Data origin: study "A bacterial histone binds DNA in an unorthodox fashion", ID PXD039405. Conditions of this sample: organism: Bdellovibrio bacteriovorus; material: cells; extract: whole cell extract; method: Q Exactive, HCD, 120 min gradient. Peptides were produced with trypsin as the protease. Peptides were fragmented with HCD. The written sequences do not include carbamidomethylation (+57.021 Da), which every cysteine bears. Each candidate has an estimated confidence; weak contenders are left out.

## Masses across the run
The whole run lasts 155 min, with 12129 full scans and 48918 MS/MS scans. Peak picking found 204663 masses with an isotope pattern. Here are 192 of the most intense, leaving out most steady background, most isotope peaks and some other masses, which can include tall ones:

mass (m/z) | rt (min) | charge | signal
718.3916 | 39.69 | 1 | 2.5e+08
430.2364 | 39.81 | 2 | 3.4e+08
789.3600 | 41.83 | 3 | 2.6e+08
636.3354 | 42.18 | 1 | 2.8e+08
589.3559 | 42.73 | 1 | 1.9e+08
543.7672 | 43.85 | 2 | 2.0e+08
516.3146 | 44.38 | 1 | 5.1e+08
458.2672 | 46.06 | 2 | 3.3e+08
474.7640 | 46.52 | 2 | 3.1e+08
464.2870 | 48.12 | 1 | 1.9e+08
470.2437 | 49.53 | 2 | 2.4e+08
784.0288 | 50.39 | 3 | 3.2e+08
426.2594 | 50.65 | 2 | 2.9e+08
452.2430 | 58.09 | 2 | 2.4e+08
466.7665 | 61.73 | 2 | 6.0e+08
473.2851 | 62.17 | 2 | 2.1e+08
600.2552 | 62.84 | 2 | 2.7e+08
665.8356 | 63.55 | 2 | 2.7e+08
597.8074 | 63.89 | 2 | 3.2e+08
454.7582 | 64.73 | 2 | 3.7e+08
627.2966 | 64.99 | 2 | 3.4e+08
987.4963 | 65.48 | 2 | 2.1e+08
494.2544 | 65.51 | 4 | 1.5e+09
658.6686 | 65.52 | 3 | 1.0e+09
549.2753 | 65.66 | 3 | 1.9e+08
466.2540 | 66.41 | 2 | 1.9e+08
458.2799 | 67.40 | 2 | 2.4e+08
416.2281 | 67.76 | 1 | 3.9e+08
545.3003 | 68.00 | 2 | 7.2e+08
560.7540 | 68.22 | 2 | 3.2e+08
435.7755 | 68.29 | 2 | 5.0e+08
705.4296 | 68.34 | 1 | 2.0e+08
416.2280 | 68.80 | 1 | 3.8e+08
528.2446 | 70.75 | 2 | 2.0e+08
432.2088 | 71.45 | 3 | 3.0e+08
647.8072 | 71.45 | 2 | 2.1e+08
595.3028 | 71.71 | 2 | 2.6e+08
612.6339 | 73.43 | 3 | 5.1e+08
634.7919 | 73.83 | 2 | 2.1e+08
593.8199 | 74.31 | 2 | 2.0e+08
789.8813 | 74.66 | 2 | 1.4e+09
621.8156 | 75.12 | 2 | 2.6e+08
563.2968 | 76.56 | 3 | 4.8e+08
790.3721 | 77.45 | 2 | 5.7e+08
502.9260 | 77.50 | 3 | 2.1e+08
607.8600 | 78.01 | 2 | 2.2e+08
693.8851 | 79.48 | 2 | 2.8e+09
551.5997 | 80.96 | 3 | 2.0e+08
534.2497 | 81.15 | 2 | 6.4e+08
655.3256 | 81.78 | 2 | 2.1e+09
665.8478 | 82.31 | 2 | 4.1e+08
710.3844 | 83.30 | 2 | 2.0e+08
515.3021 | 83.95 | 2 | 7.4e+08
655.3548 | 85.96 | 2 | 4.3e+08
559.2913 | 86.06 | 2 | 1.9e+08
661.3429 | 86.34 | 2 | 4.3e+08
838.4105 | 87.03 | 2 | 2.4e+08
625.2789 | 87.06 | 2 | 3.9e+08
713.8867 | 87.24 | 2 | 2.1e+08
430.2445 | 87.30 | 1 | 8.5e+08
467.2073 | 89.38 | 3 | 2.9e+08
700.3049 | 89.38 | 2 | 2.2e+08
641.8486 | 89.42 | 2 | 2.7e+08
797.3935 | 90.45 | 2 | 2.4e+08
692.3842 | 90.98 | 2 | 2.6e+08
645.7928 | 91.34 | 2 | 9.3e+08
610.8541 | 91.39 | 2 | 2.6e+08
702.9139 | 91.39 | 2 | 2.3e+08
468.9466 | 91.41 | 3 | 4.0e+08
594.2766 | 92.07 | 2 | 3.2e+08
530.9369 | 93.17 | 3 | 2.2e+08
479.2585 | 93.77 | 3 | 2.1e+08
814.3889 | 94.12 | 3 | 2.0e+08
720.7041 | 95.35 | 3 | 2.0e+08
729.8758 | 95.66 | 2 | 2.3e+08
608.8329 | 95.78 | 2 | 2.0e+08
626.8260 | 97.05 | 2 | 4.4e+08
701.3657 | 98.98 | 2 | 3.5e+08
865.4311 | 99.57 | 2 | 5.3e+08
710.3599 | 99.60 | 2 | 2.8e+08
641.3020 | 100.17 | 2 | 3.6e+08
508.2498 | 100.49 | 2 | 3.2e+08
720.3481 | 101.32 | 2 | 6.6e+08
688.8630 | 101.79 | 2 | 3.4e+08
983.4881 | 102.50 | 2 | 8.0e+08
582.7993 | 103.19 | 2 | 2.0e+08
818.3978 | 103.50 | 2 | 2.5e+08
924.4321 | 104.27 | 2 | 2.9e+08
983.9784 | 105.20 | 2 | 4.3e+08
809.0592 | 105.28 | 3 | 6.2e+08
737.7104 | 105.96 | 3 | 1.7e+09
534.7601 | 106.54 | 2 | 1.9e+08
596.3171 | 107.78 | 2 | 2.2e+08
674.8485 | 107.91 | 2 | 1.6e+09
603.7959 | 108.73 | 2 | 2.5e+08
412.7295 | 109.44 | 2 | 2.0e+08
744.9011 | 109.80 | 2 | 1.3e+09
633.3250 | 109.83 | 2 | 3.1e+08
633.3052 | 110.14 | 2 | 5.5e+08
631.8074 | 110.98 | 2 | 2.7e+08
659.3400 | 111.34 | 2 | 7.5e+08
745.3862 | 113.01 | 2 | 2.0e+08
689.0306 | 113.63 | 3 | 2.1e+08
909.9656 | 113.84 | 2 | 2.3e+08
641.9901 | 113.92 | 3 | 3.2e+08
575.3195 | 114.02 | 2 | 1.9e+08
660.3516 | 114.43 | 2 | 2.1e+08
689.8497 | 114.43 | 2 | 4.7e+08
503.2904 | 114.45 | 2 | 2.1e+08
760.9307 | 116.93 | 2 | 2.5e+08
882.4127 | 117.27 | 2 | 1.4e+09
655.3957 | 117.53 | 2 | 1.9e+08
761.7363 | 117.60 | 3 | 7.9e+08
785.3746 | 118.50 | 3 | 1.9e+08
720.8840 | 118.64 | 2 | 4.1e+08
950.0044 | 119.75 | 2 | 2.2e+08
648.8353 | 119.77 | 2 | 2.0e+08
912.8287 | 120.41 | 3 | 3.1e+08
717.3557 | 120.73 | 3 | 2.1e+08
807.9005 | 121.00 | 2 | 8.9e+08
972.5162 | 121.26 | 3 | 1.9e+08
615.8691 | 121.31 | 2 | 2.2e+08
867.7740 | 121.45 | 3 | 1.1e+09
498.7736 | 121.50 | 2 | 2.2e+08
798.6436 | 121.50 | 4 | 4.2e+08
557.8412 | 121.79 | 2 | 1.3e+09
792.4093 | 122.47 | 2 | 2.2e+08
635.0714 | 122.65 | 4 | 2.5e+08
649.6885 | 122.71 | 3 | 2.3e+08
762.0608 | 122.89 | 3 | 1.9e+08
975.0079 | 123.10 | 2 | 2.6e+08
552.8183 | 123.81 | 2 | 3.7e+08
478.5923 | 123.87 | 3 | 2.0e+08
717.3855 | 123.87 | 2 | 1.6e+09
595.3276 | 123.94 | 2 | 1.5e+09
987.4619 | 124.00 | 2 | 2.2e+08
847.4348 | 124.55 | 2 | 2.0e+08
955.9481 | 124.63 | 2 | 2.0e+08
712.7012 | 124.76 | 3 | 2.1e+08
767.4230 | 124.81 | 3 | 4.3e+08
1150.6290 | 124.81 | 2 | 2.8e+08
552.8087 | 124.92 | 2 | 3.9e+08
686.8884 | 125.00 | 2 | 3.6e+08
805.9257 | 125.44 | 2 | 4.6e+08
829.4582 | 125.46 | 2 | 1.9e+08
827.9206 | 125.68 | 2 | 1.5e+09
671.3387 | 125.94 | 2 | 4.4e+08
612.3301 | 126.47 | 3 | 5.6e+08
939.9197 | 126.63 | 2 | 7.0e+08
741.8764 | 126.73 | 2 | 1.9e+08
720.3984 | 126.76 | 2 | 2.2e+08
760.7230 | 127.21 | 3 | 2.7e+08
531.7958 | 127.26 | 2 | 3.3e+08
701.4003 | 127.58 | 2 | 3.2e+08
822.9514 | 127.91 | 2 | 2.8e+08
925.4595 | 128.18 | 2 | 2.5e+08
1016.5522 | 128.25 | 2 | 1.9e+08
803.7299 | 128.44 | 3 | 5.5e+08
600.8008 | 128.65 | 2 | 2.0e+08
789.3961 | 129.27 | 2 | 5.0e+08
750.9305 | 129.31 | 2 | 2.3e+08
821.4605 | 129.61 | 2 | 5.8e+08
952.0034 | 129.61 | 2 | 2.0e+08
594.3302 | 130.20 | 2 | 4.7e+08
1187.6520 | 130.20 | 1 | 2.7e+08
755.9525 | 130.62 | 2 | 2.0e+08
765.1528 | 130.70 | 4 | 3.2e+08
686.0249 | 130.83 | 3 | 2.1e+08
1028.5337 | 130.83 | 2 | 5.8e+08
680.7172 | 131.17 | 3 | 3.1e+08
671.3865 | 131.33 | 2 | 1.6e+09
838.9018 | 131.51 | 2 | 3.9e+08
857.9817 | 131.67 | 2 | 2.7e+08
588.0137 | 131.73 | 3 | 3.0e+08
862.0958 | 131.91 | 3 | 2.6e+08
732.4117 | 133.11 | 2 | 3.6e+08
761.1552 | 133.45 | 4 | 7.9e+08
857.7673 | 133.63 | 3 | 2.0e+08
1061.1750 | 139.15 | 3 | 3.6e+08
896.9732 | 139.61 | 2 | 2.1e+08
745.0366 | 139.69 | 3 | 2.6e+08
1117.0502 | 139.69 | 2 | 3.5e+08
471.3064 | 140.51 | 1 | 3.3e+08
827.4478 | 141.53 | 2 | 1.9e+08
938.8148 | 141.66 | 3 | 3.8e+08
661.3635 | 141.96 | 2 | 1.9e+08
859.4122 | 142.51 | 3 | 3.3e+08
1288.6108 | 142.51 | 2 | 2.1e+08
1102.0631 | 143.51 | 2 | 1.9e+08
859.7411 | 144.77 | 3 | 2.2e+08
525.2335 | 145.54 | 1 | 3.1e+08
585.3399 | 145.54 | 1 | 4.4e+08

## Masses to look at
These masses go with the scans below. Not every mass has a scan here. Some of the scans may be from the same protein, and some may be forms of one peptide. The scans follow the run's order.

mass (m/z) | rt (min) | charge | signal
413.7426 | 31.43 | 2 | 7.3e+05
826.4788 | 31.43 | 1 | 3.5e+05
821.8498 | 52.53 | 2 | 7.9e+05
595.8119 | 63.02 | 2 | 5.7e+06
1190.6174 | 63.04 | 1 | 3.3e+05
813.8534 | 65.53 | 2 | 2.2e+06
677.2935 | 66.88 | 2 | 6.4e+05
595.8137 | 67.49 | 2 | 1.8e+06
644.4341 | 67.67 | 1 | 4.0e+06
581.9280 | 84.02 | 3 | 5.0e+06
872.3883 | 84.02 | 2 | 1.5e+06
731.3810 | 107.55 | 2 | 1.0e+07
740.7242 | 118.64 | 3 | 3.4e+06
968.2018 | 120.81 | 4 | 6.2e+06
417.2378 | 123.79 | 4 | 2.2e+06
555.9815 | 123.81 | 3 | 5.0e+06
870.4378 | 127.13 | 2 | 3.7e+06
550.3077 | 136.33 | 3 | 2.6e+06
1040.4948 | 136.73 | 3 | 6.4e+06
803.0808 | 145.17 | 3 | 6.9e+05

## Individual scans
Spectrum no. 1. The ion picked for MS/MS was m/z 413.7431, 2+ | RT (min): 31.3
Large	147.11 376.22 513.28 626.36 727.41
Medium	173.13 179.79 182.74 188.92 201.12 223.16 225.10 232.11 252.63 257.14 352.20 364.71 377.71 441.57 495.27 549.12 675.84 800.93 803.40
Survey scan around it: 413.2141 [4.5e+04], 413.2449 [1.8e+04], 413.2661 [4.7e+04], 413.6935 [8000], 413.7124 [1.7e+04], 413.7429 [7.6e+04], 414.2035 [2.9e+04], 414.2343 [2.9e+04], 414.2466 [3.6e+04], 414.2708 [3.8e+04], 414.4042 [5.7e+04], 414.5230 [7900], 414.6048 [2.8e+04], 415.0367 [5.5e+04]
Candidates, best first:
1) VTLHTQK - 0.99
Annotated peaks: 727.41 -> y6 | 376.22 -> y3 | 513.28 -> y4 | 147.11 -> y1 | 626.36 -> y5 | 173.13 -> a2 | 495.27 -> y4-H2O | 352.20 -> internal-TLH | 201.12 -> b2 | 257.14 -> y4++

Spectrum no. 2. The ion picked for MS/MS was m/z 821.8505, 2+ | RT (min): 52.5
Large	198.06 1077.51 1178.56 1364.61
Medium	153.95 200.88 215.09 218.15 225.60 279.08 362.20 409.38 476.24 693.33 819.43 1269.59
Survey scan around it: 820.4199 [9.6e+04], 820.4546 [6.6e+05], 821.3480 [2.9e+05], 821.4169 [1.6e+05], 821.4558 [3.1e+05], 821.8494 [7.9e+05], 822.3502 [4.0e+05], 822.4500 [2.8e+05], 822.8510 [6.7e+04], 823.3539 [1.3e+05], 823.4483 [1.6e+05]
Candidates, best first:
1) MM[Oxidation]GETEEETLNSQK - 0.55
2) M[Oxidation]MGETEEETLNSQK - 0.30
Annotated peaks, taking the likeliest candidate: 1364.61 -> y12 | 1077.51 -> y9 | 1178.56 -> y10 | 279.08 -> b2 | 362.20 -> y3 | 819.43 -> y7 | 476.24 -> y4 | 215.09 -> b2-CH4SO

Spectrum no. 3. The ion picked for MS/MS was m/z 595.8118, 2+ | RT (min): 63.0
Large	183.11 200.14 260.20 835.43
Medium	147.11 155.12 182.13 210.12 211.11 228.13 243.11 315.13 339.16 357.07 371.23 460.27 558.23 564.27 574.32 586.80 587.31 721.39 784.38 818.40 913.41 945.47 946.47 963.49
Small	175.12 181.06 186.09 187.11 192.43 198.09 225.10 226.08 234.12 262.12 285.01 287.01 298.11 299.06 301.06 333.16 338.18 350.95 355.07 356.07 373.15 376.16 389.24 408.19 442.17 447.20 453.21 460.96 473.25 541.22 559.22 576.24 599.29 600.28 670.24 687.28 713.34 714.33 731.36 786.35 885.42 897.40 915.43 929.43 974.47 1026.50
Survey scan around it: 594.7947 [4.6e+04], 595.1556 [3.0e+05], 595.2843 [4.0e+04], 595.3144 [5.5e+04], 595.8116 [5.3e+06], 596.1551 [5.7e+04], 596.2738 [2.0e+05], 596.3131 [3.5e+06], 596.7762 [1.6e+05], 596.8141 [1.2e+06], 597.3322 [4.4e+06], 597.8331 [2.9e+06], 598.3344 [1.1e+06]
Candidates, best first:
1) QVQNFNAEIK - 0.99
Annotated peaks: 200.14 -> a2 | 260.20 -> y2 | 835.43 -> y7 | 913.41 -> b8-H2O | 946.47 -> y8-NH3 | 147.11 -> y1 | 587.31 -> parent-H2O++ iso1 | 963.49 -> y8 | 586.80 -> parent-H2O++ | 574.32 -> y5 | 721.39 -> y6 | 211.11 -> b2-NH3 | 460.27 -> y4 | 339.16 -> b3-NH3 | 210.12 -> b2-H2O | 228.13 -> b2 | 315.13 -> internal-NAE | 784.38 -> b7-H2O | 945.47 -> y8-H2O | 371.23 -> y3-H2O | 243.11 -> internal-QN | 818.40 -> y7-NH3 | 338.18 -> b3-H2O | 262.12 -> internal-NF | 453.21 -> b4-NH3 | 713.34 -> b6-H2O | 186.09 -> internal-NA | 1026.50 -> b9-H2O | 389.24 -> y3 | 600.28 -> b5-NH3 | 447.20 -> internal-NFNA | 234.12 -> internal-NF-CO | 599.29 -> b5-H2O | 473.25 -> y8-H2O++ | 376.16 -> internal-NFN

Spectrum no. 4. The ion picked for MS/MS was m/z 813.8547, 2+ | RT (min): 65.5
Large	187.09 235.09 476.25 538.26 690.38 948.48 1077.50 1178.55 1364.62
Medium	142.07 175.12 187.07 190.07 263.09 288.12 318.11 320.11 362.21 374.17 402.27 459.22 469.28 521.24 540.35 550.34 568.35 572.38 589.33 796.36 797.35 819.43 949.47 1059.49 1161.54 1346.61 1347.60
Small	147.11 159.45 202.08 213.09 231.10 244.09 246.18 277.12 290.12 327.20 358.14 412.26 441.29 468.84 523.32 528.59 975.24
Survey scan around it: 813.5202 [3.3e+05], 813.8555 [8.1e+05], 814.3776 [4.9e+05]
Candidates, best first:
1) MMGETEEETLNSQK - 0.99
Annotated peaks: 235.09 -> a2 | 1364.62 -> y12 | 476.25 -> y4 | 1178.55 -> y10 | 690.38 -> y6 | 1077.50 -> y9 | 948.48 -> y8 | 263.09 -> b2 | 320.11 -> b3 | 362.21 -> y3 | 819.43 -> y7 | 1347.60 -> y12-NH3 | 589.33 -> y5 | 1161.54 -> y10-NH3 | 187.07 -> internal-GE | 1346.61 -> y12-H2O | 1059.49 -> y9-H2O | 459.22 -> y4-NH3 | 288.12 -> internal-GET | 318.11 -> internal-MGE | 213.09 -> internal-ET-H2O | 231.10 -> internal-ET | 147.11 -> y1 | 202.08 -> internal-NS

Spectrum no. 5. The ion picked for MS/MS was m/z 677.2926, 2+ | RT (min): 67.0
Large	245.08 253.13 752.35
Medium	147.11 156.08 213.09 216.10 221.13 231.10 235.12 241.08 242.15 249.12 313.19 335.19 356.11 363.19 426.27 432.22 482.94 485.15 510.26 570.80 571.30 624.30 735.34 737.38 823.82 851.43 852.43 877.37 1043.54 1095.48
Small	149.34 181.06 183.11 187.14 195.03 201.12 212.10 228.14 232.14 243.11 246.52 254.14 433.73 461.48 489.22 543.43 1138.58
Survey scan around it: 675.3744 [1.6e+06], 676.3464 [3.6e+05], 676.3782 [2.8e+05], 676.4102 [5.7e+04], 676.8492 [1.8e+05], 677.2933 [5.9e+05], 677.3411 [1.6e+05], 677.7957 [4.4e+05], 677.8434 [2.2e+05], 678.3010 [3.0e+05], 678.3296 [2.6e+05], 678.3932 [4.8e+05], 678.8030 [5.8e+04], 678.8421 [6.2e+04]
Candidates, best first:
1) EEDEVQNFTDK - 0.99
Annotated peaks: 752.35 -> y6 | 356.11 -> b3-H2O | 735.34 -> y6-NH3 | 147.11 -> y1 | 241.08 -> b2-H2O | 363.19 -> y3 | 1095.48 -> y9 | 851.43 -> y7 | 624.30 -> y5 | 231.10 -> a2 | 510.26 -> y4 | 485.15 -> b4-H2O

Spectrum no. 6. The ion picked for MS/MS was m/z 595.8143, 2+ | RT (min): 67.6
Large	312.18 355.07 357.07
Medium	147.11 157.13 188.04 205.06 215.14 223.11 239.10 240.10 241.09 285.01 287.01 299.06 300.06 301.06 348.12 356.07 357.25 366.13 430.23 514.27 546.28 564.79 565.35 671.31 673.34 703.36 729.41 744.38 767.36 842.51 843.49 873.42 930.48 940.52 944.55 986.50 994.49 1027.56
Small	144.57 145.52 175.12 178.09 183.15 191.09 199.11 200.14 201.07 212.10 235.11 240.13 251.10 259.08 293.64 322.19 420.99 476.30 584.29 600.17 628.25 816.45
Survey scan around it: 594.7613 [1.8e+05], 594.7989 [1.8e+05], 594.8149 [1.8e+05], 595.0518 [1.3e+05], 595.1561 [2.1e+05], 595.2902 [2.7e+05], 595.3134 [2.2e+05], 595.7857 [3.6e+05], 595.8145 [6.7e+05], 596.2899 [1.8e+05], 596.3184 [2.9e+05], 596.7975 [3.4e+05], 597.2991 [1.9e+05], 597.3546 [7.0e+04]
Candidates, best first:
1) YSDFIAHPIK - 0.99
Annotated peaks: 357.25 -> y3 | 147.11 -> y1 | 223.11 -> a2 | 565.35 -> y5 | 1027.56 -> y9 | 940.52 -> y8 | 366.13 -> b3 | 348.12 -> b3-H2O | 514.27 -> y9++ | 476.30 -> y4-H2O | 251.10 -> b2

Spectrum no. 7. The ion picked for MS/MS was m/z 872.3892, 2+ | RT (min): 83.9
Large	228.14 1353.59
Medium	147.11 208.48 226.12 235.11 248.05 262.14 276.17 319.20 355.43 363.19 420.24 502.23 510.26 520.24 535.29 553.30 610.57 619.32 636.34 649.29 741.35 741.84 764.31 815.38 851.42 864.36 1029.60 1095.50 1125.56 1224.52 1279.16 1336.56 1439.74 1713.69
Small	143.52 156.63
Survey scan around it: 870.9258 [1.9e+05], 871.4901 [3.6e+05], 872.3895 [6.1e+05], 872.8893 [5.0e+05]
Relative to scan 5, this peptide measures about 390.19 Da heavier. The peaks in common include scan 5's y1, y3, y4, y7 and y9.
Candidates, best first:
1) DFKEEDEVQNFTDK - 0.99
Annotated peaks: 1353.59 -> y11 | 228.14 -> internal-VQ | 363.19 -> y3 | 1224.52 -> y10 | 1095.50 -> y9 | 649.29 -> b5 | 262.14 -> y2 | 520.24 -> b4 | 741.35 -> y12++ | 235.11 -> a2 | 851.42 -> y7 | 1336.56 -> y11-NH3 | 764.31 -> b6 | 502.23 -> b4-H2O | 147.11 -> y1 | 510.26 -> y4 | 276.17 -> internal-FK

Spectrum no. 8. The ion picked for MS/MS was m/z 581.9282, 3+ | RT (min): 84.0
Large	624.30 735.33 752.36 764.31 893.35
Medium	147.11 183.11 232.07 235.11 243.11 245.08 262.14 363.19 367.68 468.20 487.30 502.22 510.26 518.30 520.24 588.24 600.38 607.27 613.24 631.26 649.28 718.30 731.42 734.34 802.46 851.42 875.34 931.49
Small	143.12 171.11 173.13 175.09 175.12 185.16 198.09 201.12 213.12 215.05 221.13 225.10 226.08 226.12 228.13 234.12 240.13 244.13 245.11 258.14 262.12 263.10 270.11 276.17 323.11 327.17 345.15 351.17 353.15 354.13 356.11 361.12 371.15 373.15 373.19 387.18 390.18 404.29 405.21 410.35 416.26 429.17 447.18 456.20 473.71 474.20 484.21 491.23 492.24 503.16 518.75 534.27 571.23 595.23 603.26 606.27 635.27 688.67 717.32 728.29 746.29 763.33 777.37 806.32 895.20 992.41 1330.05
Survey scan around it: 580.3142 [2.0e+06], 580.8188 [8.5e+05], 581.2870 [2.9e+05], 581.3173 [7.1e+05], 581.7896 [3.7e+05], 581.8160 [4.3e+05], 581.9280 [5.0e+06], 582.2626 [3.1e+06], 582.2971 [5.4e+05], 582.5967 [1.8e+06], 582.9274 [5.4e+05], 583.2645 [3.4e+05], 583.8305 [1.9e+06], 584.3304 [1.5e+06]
The same neutral mass as scan 7, in a different charge state and at about the same time. Recurring here: scan 7's b4, b5, b6, y1, y2, y3, y4 and y7.
Candidates, best first:
1) DFKEEDEVQNFTDK - 0.99
Annotated peaks: 735.33 -> y6-NH3 | 752.36 -> y6 | 624.30 -> y5 | 893.35 -> b7 | 764.31 -> b6 | 235.11 -> a2 | 363.19 -> y3 | 510.26 -> y4 | 262.14 -> y2 | 502.22 -> b4-H2O | 649.28 -> b5 | 734.34 -> y6-H2O | 147.11 -> y1 | 851.42 -> y7 | 607.27 -> y5-NH3 | 520.24 -> b4 | 875.34 -> b7-H2O | 243.11 -> internal-QN | 367.68 -> y6-H2O++ | 245.08 -> internal-ED | 234.12 -> internal-NF-CO | 262.12 -> internal-NF | 492.24 -> y4-H2O | 992.41 -> b8 | 390.18 -> internal-QNF | 263.10 -> b2 | 746.29 -> b6-H2O | 373.19 -> b3-H2O | 503.16 -> internal-EEDE | 240.13 -> internal-KE-H2O | 228.13 -> internal-VQ | 447.18 -> b7++ | 405.21 -> internal-FKE | 258.14 -> internal-KE | 244.13 -> y2-H2O | 491.23 -> internal-QNFT | 276.17 -> internal-FK | 245.11 -> y2-NH3

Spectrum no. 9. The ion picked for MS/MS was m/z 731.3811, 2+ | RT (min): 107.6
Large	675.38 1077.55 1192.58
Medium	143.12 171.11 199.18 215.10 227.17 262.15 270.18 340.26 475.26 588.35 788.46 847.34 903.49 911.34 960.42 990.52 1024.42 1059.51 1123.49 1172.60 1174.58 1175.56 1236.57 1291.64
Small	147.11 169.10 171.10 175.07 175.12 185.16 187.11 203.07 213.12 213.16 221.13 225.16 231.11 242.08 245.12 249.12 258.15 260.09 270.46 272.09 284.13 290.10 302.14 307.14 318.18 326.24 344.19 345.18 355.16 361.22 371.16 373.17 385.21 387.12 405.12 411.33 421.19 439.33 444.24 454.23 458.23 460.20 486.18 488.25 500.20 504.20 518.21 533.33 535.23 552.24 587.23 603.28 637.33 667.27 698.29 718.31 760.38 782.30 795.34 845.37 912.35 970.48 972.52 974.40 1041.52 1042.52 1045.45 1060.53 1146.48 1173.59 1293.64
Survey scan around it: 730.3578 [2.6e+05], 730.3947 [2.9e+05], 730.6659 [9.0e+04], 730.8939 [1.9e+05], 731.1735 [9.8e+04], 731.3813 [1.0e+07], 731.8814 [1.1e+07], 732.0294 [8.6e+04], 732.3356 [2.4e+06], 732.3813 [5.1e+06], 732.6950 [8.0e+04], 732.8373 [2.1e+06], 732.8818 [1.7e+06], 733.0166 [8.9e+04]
Candidates, best first:
1) GLVDSSDLSLNVSR - 0.99
Annotated peaks: 1192.58 -> y11 | 1077.55 -> y10 | 675.38 -> y6 | 788.46 -> y7 | 990.52 -> y9 | 171.11 -> b2 | 903.49 -> y8 | 143.12 -> a2 | 475.26 -> y4 | 588.35 -> y5 | 262.15 -> y2 | 1291.64 -> y12 | 215.10 -> internal-VD | 270.18 -> b3 | 1174.58 -> y11-H2O | 1175.56 -> y11-NH3 | 361.22 -> y3 | 1060.53 -> y10-NH3 | 185.16 -> internal-LV-CO | 175.12 -> y1 | 302.14 -> internal-VDS | 213.16 -> internal-LV | 385.21 -> b4 | 405.12 -> internal-DSSD | 187.11 -> internal-VS | 203.07 -> internal-DS | 169.10 -> internal-VS-H2O | 272.09 -> internal-DSS-H2O | 458.23 -> y4-NH3 | 972.52 -> y9-H2O | 245.12 -> y2-NH3 | 290.10 -> internal-DSS | 284.13 -> internal-VDS-H2O | 175.07 -> internal-SS | 637.33 -> y12-H2O++ | 344.19 -> y3-NH3 | 454.23 -> b5-H2O
Probably mixed in: IILVIEDDETM[Oxidation]R [z=2] - 227.17 -> b2 | 340.26 -> b3 | 439.33 -> b4 | 552.24 -> y4 | 667.27 -> y5 | 782.30 -> y6 | 911.34 -> y7 | 1024.42 -> y8 | 1123.49 -> y9 | 1236.57 -> y10

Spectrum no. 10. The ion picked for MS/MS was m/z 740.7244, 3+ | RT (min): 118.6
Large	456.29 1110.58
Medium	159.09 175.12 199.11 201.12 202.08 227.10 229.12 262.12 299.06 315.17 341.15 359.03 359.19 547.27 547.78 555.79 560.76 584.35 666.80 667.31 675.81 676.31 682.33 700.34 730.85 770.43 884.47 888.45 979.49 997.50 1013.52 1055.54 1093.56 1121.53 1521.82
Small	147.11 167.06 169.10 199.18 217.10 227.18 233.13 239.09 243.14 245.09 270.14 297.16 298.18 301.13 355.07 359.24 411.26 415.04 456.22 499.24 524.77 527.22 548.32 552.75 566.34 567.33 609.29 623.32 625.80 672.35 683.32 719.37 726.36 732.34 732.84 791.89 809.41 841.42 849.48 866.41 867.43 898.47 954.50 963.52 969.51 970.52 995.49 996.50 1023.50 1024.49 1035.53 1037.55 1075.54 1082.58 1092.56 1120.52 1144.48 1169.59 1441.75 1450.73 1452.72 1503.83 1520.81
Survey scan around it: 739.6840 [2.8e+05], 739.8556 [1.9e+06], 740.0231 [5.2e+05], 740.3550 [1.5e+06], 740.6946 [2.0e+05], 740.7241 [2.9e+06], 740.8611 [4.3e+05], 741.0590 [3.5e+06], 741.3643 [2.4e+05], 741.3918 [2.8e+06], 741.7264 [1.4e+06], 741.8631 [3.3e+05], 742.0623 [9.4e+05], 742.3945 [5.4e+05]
Candidates, best first:
1) FNSLTHPSLLPENWQPAIR - 0.99
Annotated peaks: 1110.58 -> b10 | 456.29 -> y4 | 884.47 -> y7 | 584.35 -> y5 | 770.43 -> y6 | 997.50 -> b9 | 700.34 -> b6 | 555.79 -> y9++ | 341.15 -> internal-PEN | 1013.52 -> y8 | 227.10 -> internal-PE | 175.12 -> y1 | 159.09 -> imm W | 199.11 -> internal-PE-CO | 202.08 -> internal-NS | 979.49 -> b9-H2O | 201.12 -> internal-SL | 1093.56 -> b10-NH3 | 682.33 -> b6-H2O | 547.78 -> y9-NH3++ iso1 | 547.27 -> y9-NH3++ | 262.12 -> b2 | 1521.82 -> y13 iso1 | 315.17 -> internal-NSL | 672.35 -> a6 | 1520.81 -> y13 | 867.43 -> y7-NH3 | 227.18 -> internal-LL | 567.33 -> y5-NH3 | 298.18 -> internal-PSL | 1450.73 -> b13 | 866.41 -> b8-H2O | 359.24 -> y3 | 969.51 -> a9 | 245.09 -> b2-NH3 | 683.32 -> b6-NH3 | 169.10 -> internal-PA | 996.50 -> y8-NH3 | 995.49 -> y8-H2O | 1092.56 -> y9-H2O | 199.18 -> internal-LL-CO | 297.16 -> internal-QPA | 527.22 -> internal-PENW | 301.13 -> internal-NW

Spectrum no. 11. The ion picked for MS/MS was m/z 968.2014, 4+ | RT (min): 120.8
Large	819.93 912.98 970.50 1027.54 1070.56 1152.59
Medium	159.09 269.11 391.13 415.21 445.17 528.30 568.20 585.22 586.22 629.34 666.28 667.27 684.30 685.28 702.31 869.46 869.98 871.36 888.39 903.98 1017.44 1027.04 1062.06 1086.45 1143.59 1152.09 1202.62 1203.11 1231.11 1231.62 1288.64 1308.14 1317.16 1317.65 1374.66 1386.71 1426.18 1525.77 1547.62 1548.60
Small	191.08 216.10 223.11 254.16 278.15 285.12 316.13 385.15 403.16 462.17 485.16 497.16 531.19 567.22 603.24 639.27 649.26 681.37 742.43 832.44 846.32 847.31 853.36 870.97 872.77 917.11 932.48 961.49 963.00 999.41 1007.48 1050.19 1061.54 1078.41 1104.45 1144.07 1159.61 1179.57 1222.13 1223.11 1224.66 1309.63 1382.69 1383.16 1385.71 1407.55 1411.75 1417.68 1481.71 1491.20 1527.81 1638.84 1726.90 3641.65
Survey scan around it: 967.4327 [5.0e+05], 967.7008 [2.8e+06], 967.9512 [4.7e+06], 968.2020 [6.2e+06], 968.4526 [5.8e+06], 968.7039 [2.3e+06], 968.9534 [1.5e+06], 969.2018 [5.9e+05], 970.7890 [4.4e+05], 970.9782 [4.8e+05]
Candidates, best first:
1) AGSNDGTVWESMGDGTYSLDSVPRPEGTGTTITLHMK isolated at M+2 - 0.99
Annotated peaks: 1070.56 -> y20++ | 970.50 -> y18++ | 819.93 -> y15++ | 1152.59 -> y21++ iso1 | 912.98 -> y17++ | 1027.54 -> y19++ iso1 | 1317.65 -> y25++ iso1 | 1027.04 -> y19++ | 1152.09 -> y21++ | 684.30 -> b8-H2O | 415.21 -> y3 | 1231.62 -> y23++ iso1 | 1317.16 -> y25++ | 685.28 -> b8-NH3 | 1231.11 -> y23++ | 629.34 -> y5 | 159.09 -> imm W | 869.46 -> y16++ | 585.22 -> b7-H2O | 586.22 -> b7-NH3 | 445.17 -> b5 | 702.31 -> b8 | 1017.44 -> b10 | 1288.64 -> y12 | 1086.45 -> b11-H2O | 1143.59 -> y21-NH3++ | 269.11 -> internal-HM | 1308.14 -> y25-H2O++ | 1547.62 -> b16-H2O | 1386.71 -> y13 iso1 | 871.36 -> b9-NH3 | 903.98 -> y17-H2O++ | 888.39 -> b9 | 1548.60 -> b16-NH3 | 391.13 -> internal-SMGD | 1062.06 -> y20-NH3++ | 1426.18 -> y27++ | 1202.62 -> y22++ | 528.30 -> y4 | 999.41 -> b10-H2O | 1222.13 -> y23-H2O++ | 1417.68 -> y27-NH3++ | 278.15 -> y2 | 316.13 -> internal-WE | 1104.45 -> b11 | 1385.71 -> y13 | 1407.55 -> b14 | 1638.84 -> y15 | 961.49 -> y18-H2O++ | 603.24 -> b7 | 1481.71 -> y28-H2O++ | 216.10 -> b3 | 1159.61 -> y11 | 1382.69 -> y26++ | 254.16 -> internal-PR | 385.15 -> internal-WES-H2O | 1061.54 -> y20-H2O++ | 403.16 -> internal-WES | 485.16 -> b6-NH3 | 742.43 -> y6

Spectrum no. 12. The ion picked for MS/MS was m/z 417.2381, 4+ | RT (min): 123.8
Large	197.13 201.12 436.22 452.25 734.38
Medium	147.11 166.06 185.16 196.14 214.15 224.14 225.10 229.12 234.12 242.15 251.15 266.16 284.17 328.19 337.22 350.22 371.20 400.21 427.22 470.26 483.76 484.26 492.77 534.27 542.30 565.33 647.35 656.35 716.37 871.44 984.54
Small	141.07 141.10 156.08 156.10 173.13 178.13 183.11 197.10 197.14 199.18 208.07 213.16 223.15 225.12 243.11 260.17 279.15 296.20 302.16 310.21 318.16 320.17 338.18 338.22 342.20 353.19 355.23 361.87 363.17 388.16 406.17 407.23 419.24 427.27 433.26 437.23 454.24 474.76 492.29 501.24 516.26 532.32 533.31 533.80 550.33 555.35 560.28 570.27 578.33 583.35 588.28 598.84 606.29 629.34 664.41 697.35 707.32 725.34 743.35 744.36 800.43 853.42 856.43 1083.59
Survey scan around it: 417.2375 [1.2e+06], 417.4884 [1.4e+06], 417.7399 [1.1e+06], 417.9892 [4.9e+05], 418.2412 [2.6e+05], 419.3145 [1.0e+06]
Candidates, best first:
1) QLLDIVIHSLYSHK - 0.99
Annotated peaks: 452.25 -> b4-H2O | 436.22 -> y7++ | 734.38 -> y6 | 201.12 -> internal-SL | 251.15 -> internal-IH | 427.22 -> y7-H2O++ | 871.44 -> y7 | 229.12 -> internal-LD | 225.10 -> internal-HS | 492.77 -> y8++ | 542.30 -> y9++ | 185.16 -> internal-IV-CO | 224.14 -> b2-H2O | 214.15 -> a2 | 371.20 -> y3 | 716.37 -> y6-H2O | 534.27 -> y4 | 647.35 -> y5 | 337.22 -> b3-H2O | 565.33 -> b5-H2O | 284.17 -> y2 | 470.26 -> b4 | 147.11 -> y1 | 350.22 -> internal-VIH | 266.16 -> y2-H2O | 242.15 -> b2 | 328.19 -> internal-DIV | 656.35 -> y11++ | 483.76 -> y8-H2O++ | 183.11 -> internal-SL-H2O | 338.18 -> internal-IHS | 223.15 -> internal-IH-CO | 353.19 -> y3-H2O | 853.42 -> y7-H2O | 342.20 -> internal-LLD | 583.35 -> b5 | 225.12 -> b2-NH3 | 197.10 -> internal-HS-CO | 598.84 -> y10++ | 355.23 -> b3 | 501.24 -> internal-HSLY | 555.35 -> a5 | 213.16 -> internal-IV | 173.13 -> internal-SL-CO | 388.16 -> internal-YSH | 516.26 -> y4-H2O | 1083.59 -> y9 | 361.87 -> y9+++ | 320.17 -> internal-IHS-H2O | 629.34 -> y5-H2O

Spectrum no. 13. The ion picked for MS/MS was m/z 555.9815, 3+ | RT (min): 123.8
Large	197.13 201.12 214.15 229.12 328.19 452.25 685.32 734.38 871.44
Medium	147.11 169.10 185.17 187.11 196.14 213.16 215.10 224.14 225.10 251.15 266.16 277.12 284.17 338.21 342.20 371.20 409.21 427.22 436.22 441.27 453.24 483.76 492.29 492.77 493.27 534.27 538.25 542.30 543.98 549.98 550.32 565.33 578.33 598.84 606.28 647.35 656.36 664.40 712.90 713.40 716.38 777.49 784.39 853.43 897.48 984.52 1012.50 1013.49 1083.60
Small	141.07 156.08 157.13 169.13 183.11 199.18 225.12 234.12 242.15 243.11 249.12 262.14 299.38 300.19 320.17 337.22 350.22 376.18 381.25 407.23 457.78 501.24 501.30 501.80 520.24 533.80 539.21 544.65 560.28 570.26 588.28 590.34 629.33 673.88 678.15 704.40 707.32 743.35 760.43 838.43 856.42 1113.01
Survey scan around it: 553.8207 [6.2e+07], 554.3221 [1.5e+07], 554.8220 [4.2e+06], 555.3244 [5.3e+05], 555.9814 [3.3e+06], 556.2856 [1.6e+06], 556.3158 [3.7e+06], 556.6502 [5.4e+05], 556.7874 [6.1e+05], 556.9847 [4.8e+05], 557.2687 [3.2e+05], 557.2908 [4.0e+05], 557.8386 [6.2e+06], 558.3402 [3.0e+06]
The same neutral mass as scan 12, at another charge and at about the same time. Recurring here: scan 12's y6, y7, y7++, y8++, y9, y9++, y10++ and y11++.
Candidates, best first:
1) QLLDIVIHSLYSHK - 0.99
Annotated peaks: 871.44 -> y7 | 734.38 -> y6 | 229.12 -> internal-LD | 328.19 -> internal-DIV | 214.15 -> a2 | 201.12 -> internal-SL | 452.25 -> b4-H2O | 664.40 -> b6-H2O | 436.22 -> y7++ | 656.36 -> y11++ | 984.52 -> y8 | 147.11 -> y1 | 342.20 -> internal-LLD | 427.22 -> y7-H2O++ | 565.33 -> b5-H2O | 185.17 -> internal-IV-CO | 598.84 -> y10++ | 647.35 -> y5 | 550.32 -> parent-H2O+++ iso1 | 534.27 -> y4 | 441.27 -> internal-LDIV | 224.14 -> b2-H2O | 777.49 -> b7-H2O | 542.30 -> y9++ | 371.20 -> y3 | 453.24 -> b4-NH3 | 225.10 -> internal-HS | 284.17 -> y2 | 213.16 -> internal-IV | 266.16 -> y2-H2O | 713.40 -> y12++ iso1 | 493.27 -> y8++ iso1 | 853.43 -> y7-H2O | 549.98 -> parent-H2O+++ | 1083.60 -> y9 | 251.15 -> internal-IH | 492.77 -> y8++ | 716.38 -> y6-H2O | 483.76 -> y8-H2O++ | 712.90 -> y12++ | 338.21 -> b3-NH3 | 337.22 -> b3-H2O | 242.15 -> b2 | 457.78 -> b8-H2O++ | 350.22 -> internal-VIH | 225.12 -> b2-NH3 | 183.11 -> internal-SL-H2O | 629.33 -> y5-H2O

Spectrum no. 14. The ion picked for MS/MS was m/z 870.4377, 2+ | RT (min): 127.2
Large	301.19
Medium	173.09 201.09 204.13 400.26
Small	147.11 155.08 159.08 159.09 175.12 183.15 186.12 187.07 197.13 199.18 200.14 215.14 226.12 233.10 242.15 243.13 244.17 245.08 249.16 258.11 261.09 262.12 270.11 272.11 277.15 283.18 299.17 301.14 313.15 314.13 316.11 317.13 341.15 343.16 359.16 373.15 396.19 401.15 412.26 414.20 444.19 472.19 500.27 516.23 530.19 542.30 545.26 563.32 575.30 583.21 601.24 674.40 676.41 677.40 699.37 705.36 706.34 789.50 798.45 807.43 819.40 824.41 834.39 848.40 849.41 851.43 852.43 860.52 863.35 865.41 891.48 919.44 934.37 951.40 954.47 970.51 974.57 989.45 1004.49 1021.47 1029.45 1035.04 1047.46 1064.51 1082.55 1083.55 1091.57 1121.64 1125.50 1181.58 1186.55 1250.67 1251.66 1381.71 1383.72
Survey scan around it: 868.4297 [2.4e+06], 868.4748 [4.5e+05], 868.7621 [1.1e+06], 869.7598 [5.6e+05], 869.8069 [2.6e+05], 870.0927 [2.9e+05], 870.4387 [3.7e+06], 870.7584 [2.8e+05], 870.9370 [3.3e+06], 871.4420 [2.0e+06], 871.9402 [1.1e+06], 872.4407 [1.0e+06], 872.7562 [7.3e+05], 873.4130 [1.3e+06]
Candidates, best first:
1) AEGTMEFNALLYVPGK - 0.99
Annotated peaks: 301.19 -> y3 | 400.26 -> y4 | 204.13 -> y2 | 201.09 -> b2 | 173.09 -> a2 | 147.11 -> y1 | 1121.64 -> y10 | 341.15 -> b4-H2O | 258.11 -> b3 | 359.16 -> b4 | 974.57 -> y9 | 676.41 -> y6 | 186.12 -> y2-H2O | 1250.67 -> y11 | 951.40 -> b9 | 155.08 -> internal-PG | 563.32 -> y5 | 299.17 -> internal-NAL | 159.08 -> internal-GT | 283.18 -> y3-H2O | 261.09 -> internal-ME | 1381.71 -> y12 | 860.52 -> y8 | 472.19 -> b5-H2O | 262.12 -> internal-FN | 277.15 -> internal-LY | 249.16 -> internal-LY-CO | 233.10 -> internal-TM | 187.07 -> internal-EG | 197.13 -> internal-VP

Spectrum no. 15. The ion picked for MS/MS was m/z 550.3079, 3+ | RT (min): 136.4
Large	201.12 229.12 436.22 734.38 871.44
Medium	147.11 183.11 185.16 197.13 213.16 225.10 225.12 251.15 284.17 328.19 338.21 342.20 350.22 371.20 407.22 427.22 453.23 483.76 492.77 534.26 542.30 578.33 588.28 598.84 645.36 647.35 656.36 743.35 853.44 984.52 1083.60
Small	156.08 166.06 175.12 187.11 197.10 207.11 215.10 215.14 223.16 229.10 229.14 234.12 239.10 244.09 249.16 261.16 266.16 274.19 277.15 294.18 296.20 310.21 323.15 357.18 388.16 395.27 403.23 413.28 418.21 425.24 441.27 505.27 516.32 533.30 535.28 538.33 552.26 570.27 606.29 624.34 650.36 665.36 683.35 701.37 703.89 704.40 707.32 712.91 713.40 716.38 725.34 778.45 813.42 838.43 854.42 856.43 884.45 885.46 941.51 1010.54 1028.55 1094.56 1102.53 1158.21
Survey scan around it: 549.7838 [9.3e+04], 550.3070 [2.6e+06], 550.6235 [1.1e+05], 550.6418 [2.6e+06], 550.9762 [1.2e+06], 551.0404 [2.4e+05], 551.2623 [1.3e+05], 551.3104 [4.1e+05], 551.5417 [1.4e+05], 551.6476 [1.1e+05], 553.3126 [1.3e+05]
Relative to scan 13, the neutral mass is about 17.02 Da lighter. The peaks in common include that scan's y7, y7++, y8, y8++, y9, y9++, y10++ and y11++. Shifted by that mass: scan 13's b2 to 225.12.
Candidates, best first:
1) [Gln->pyro-Glu]-QLLDIVIHSLYSHK - 0.99
Annotated peaks: 229.12 -> internal-LD | 871.44 -> y7 | 734.38 -> y6 | 436.22 -> y7++ | 201.12 -> internal-SL | 542.30 -> y9++ | 197.13 -> a2 | 984.52 -> y8 | 656.36 -> y11++ | 453.23 -> b4 | 328.19 -> internal-DIV | 492.77 -> y8++ | 598.84 -> y10++ | 647.35 -> y5 | 185.16 -> internal-IV-CO | 338.21 -> b3 | 427.22 -> y7-H2O++ | 534.26 -> y4 | 225.10 -> internal-HS | 284.17 -> y2 | 147.11 -> y1 | 213.16 -> internal-IV | 350.22 -> internal-VIH | 251.15 -> internal-IH | 853.44 -> y7-H2O | 342.20 -> internal-LLD | 371.20 -> y3 | 225.12 -> b2 | 1083.60 -> y9 | 483.76 -> y8-H2O++ | 183.11 -> internal-SL-H2O | 716.38 -> y6-H2O | 533.30 -> y9-H2O++ | 249.16 -> internal-LY-CO | 310.21 -> a3 | 441.27 -> internal-LDIV | 425.24 -> a4 | 277.15 -> internal-LY | 854.42 -> y7-NH3 | 704.40 -> y12-H2O++ iso1 | 266.16 -> y2-H2O | 223.16 -> internal-IH-CO | 703.89 -> y12-H2O++ | 388.16 -> internal-YSH | 207.11 -> b2-H2O | 197.10 -> internal-HS-CO

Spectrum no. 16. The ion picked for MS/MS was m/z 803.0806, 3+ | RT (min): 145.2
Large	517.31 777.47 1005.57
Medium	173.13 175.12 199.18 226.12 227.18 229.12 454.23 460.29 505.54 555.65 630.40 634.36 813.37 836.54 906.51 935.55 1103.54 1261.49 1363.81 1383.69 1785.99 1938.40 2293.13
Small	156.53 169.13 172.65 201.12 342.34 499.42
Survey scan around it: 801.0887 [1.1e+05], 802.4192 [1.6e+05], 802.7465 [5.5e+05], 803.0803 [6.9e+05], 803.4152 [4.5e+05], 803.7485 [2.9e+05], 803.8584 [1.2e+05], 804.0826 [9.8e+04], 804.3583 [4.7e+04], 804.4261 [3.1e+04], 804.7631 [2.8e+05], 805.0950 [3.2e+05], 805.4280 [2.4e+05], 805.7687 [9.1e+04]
Candidates, best first:
1) IIDN[Deamidated]GIGMTQEEVVEFIGTIAR isolated at M+1 - 0.85
Annotated peaks: 517.31 -> y5 | 1005.57 -> y9 | 777.47 -> y7 | 906.51 -> y8 | 229.12 -> internal-ID | 460.29 -> y4 | 630.40 -> y6 | 175.12 -> y1 | 199.18 -> a2 | 227.18 -> b2 | 201.12 -> internal-ID-CO

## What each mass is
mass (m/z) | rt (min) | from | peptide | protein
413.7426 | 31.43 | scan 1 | VTLHTQK | htpG
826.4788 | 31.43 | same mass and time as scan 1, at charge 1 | VTLHTQK | htpG
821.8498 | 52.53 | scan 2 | MM[Oxidation]GETEEETLNSQK (site uncertain) | htpG
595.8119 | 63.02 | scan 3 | QVQNFNAEIK | htpG
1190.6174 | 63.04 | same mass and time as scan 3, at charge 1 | QVQNFNAEIK | htpG
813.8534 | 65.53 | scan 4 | MMGETEEETLNSQK | htpG
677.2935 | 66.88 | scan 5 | EEDEVQNFTDK | htpG
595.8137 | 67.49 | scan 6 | YSDFIAHPIK | htpG
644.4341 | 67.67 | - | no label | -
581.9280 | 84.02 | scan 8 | DFKEEDEVQNFTDK | htpG
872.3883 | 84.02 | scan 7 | DFKEEDEVQNFTDK | htpG
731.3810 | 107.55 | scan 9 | GLVDSSDLSLNVSR | htpG
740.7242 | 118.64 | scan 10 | FNSLTHPSLLPENWQPAIR | htpG
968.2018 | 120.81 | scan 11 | AGSNDGTVWESMGDGTYSLDSVPRPEGTGTTITLHMK isolated at M+2 | htpG
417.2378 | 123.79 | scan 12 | QLLDIVIHSLYSHK | htpG
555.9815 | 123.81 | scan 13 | QLLDIVIHSLYSHK | htpG
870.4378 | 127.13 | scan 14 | AEGTMEFNALLYVPGK | htpG
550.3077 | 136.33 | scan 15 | [Gln->pyro-Glu]-QLLDIVIHSLYSHK | htpG
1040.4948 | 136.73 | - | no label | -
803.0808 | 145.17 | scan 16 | IIDN[Deamidated]GIGMTQEEVVEFIGTIAR isolated at M+1 | htpG

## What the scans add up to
- Scans 1, 2, 3, 4, 5, 6, 7, 8, 9, 10, 11, 12, 13, 14, 15 and 16: 12 peptides of Chaperone protein HtpG (htpG, P61184). These scans cover residues 4-27, 47-65, 77-98, 135-192, 202-225, 262-277 and 317-330 of its 625 residues.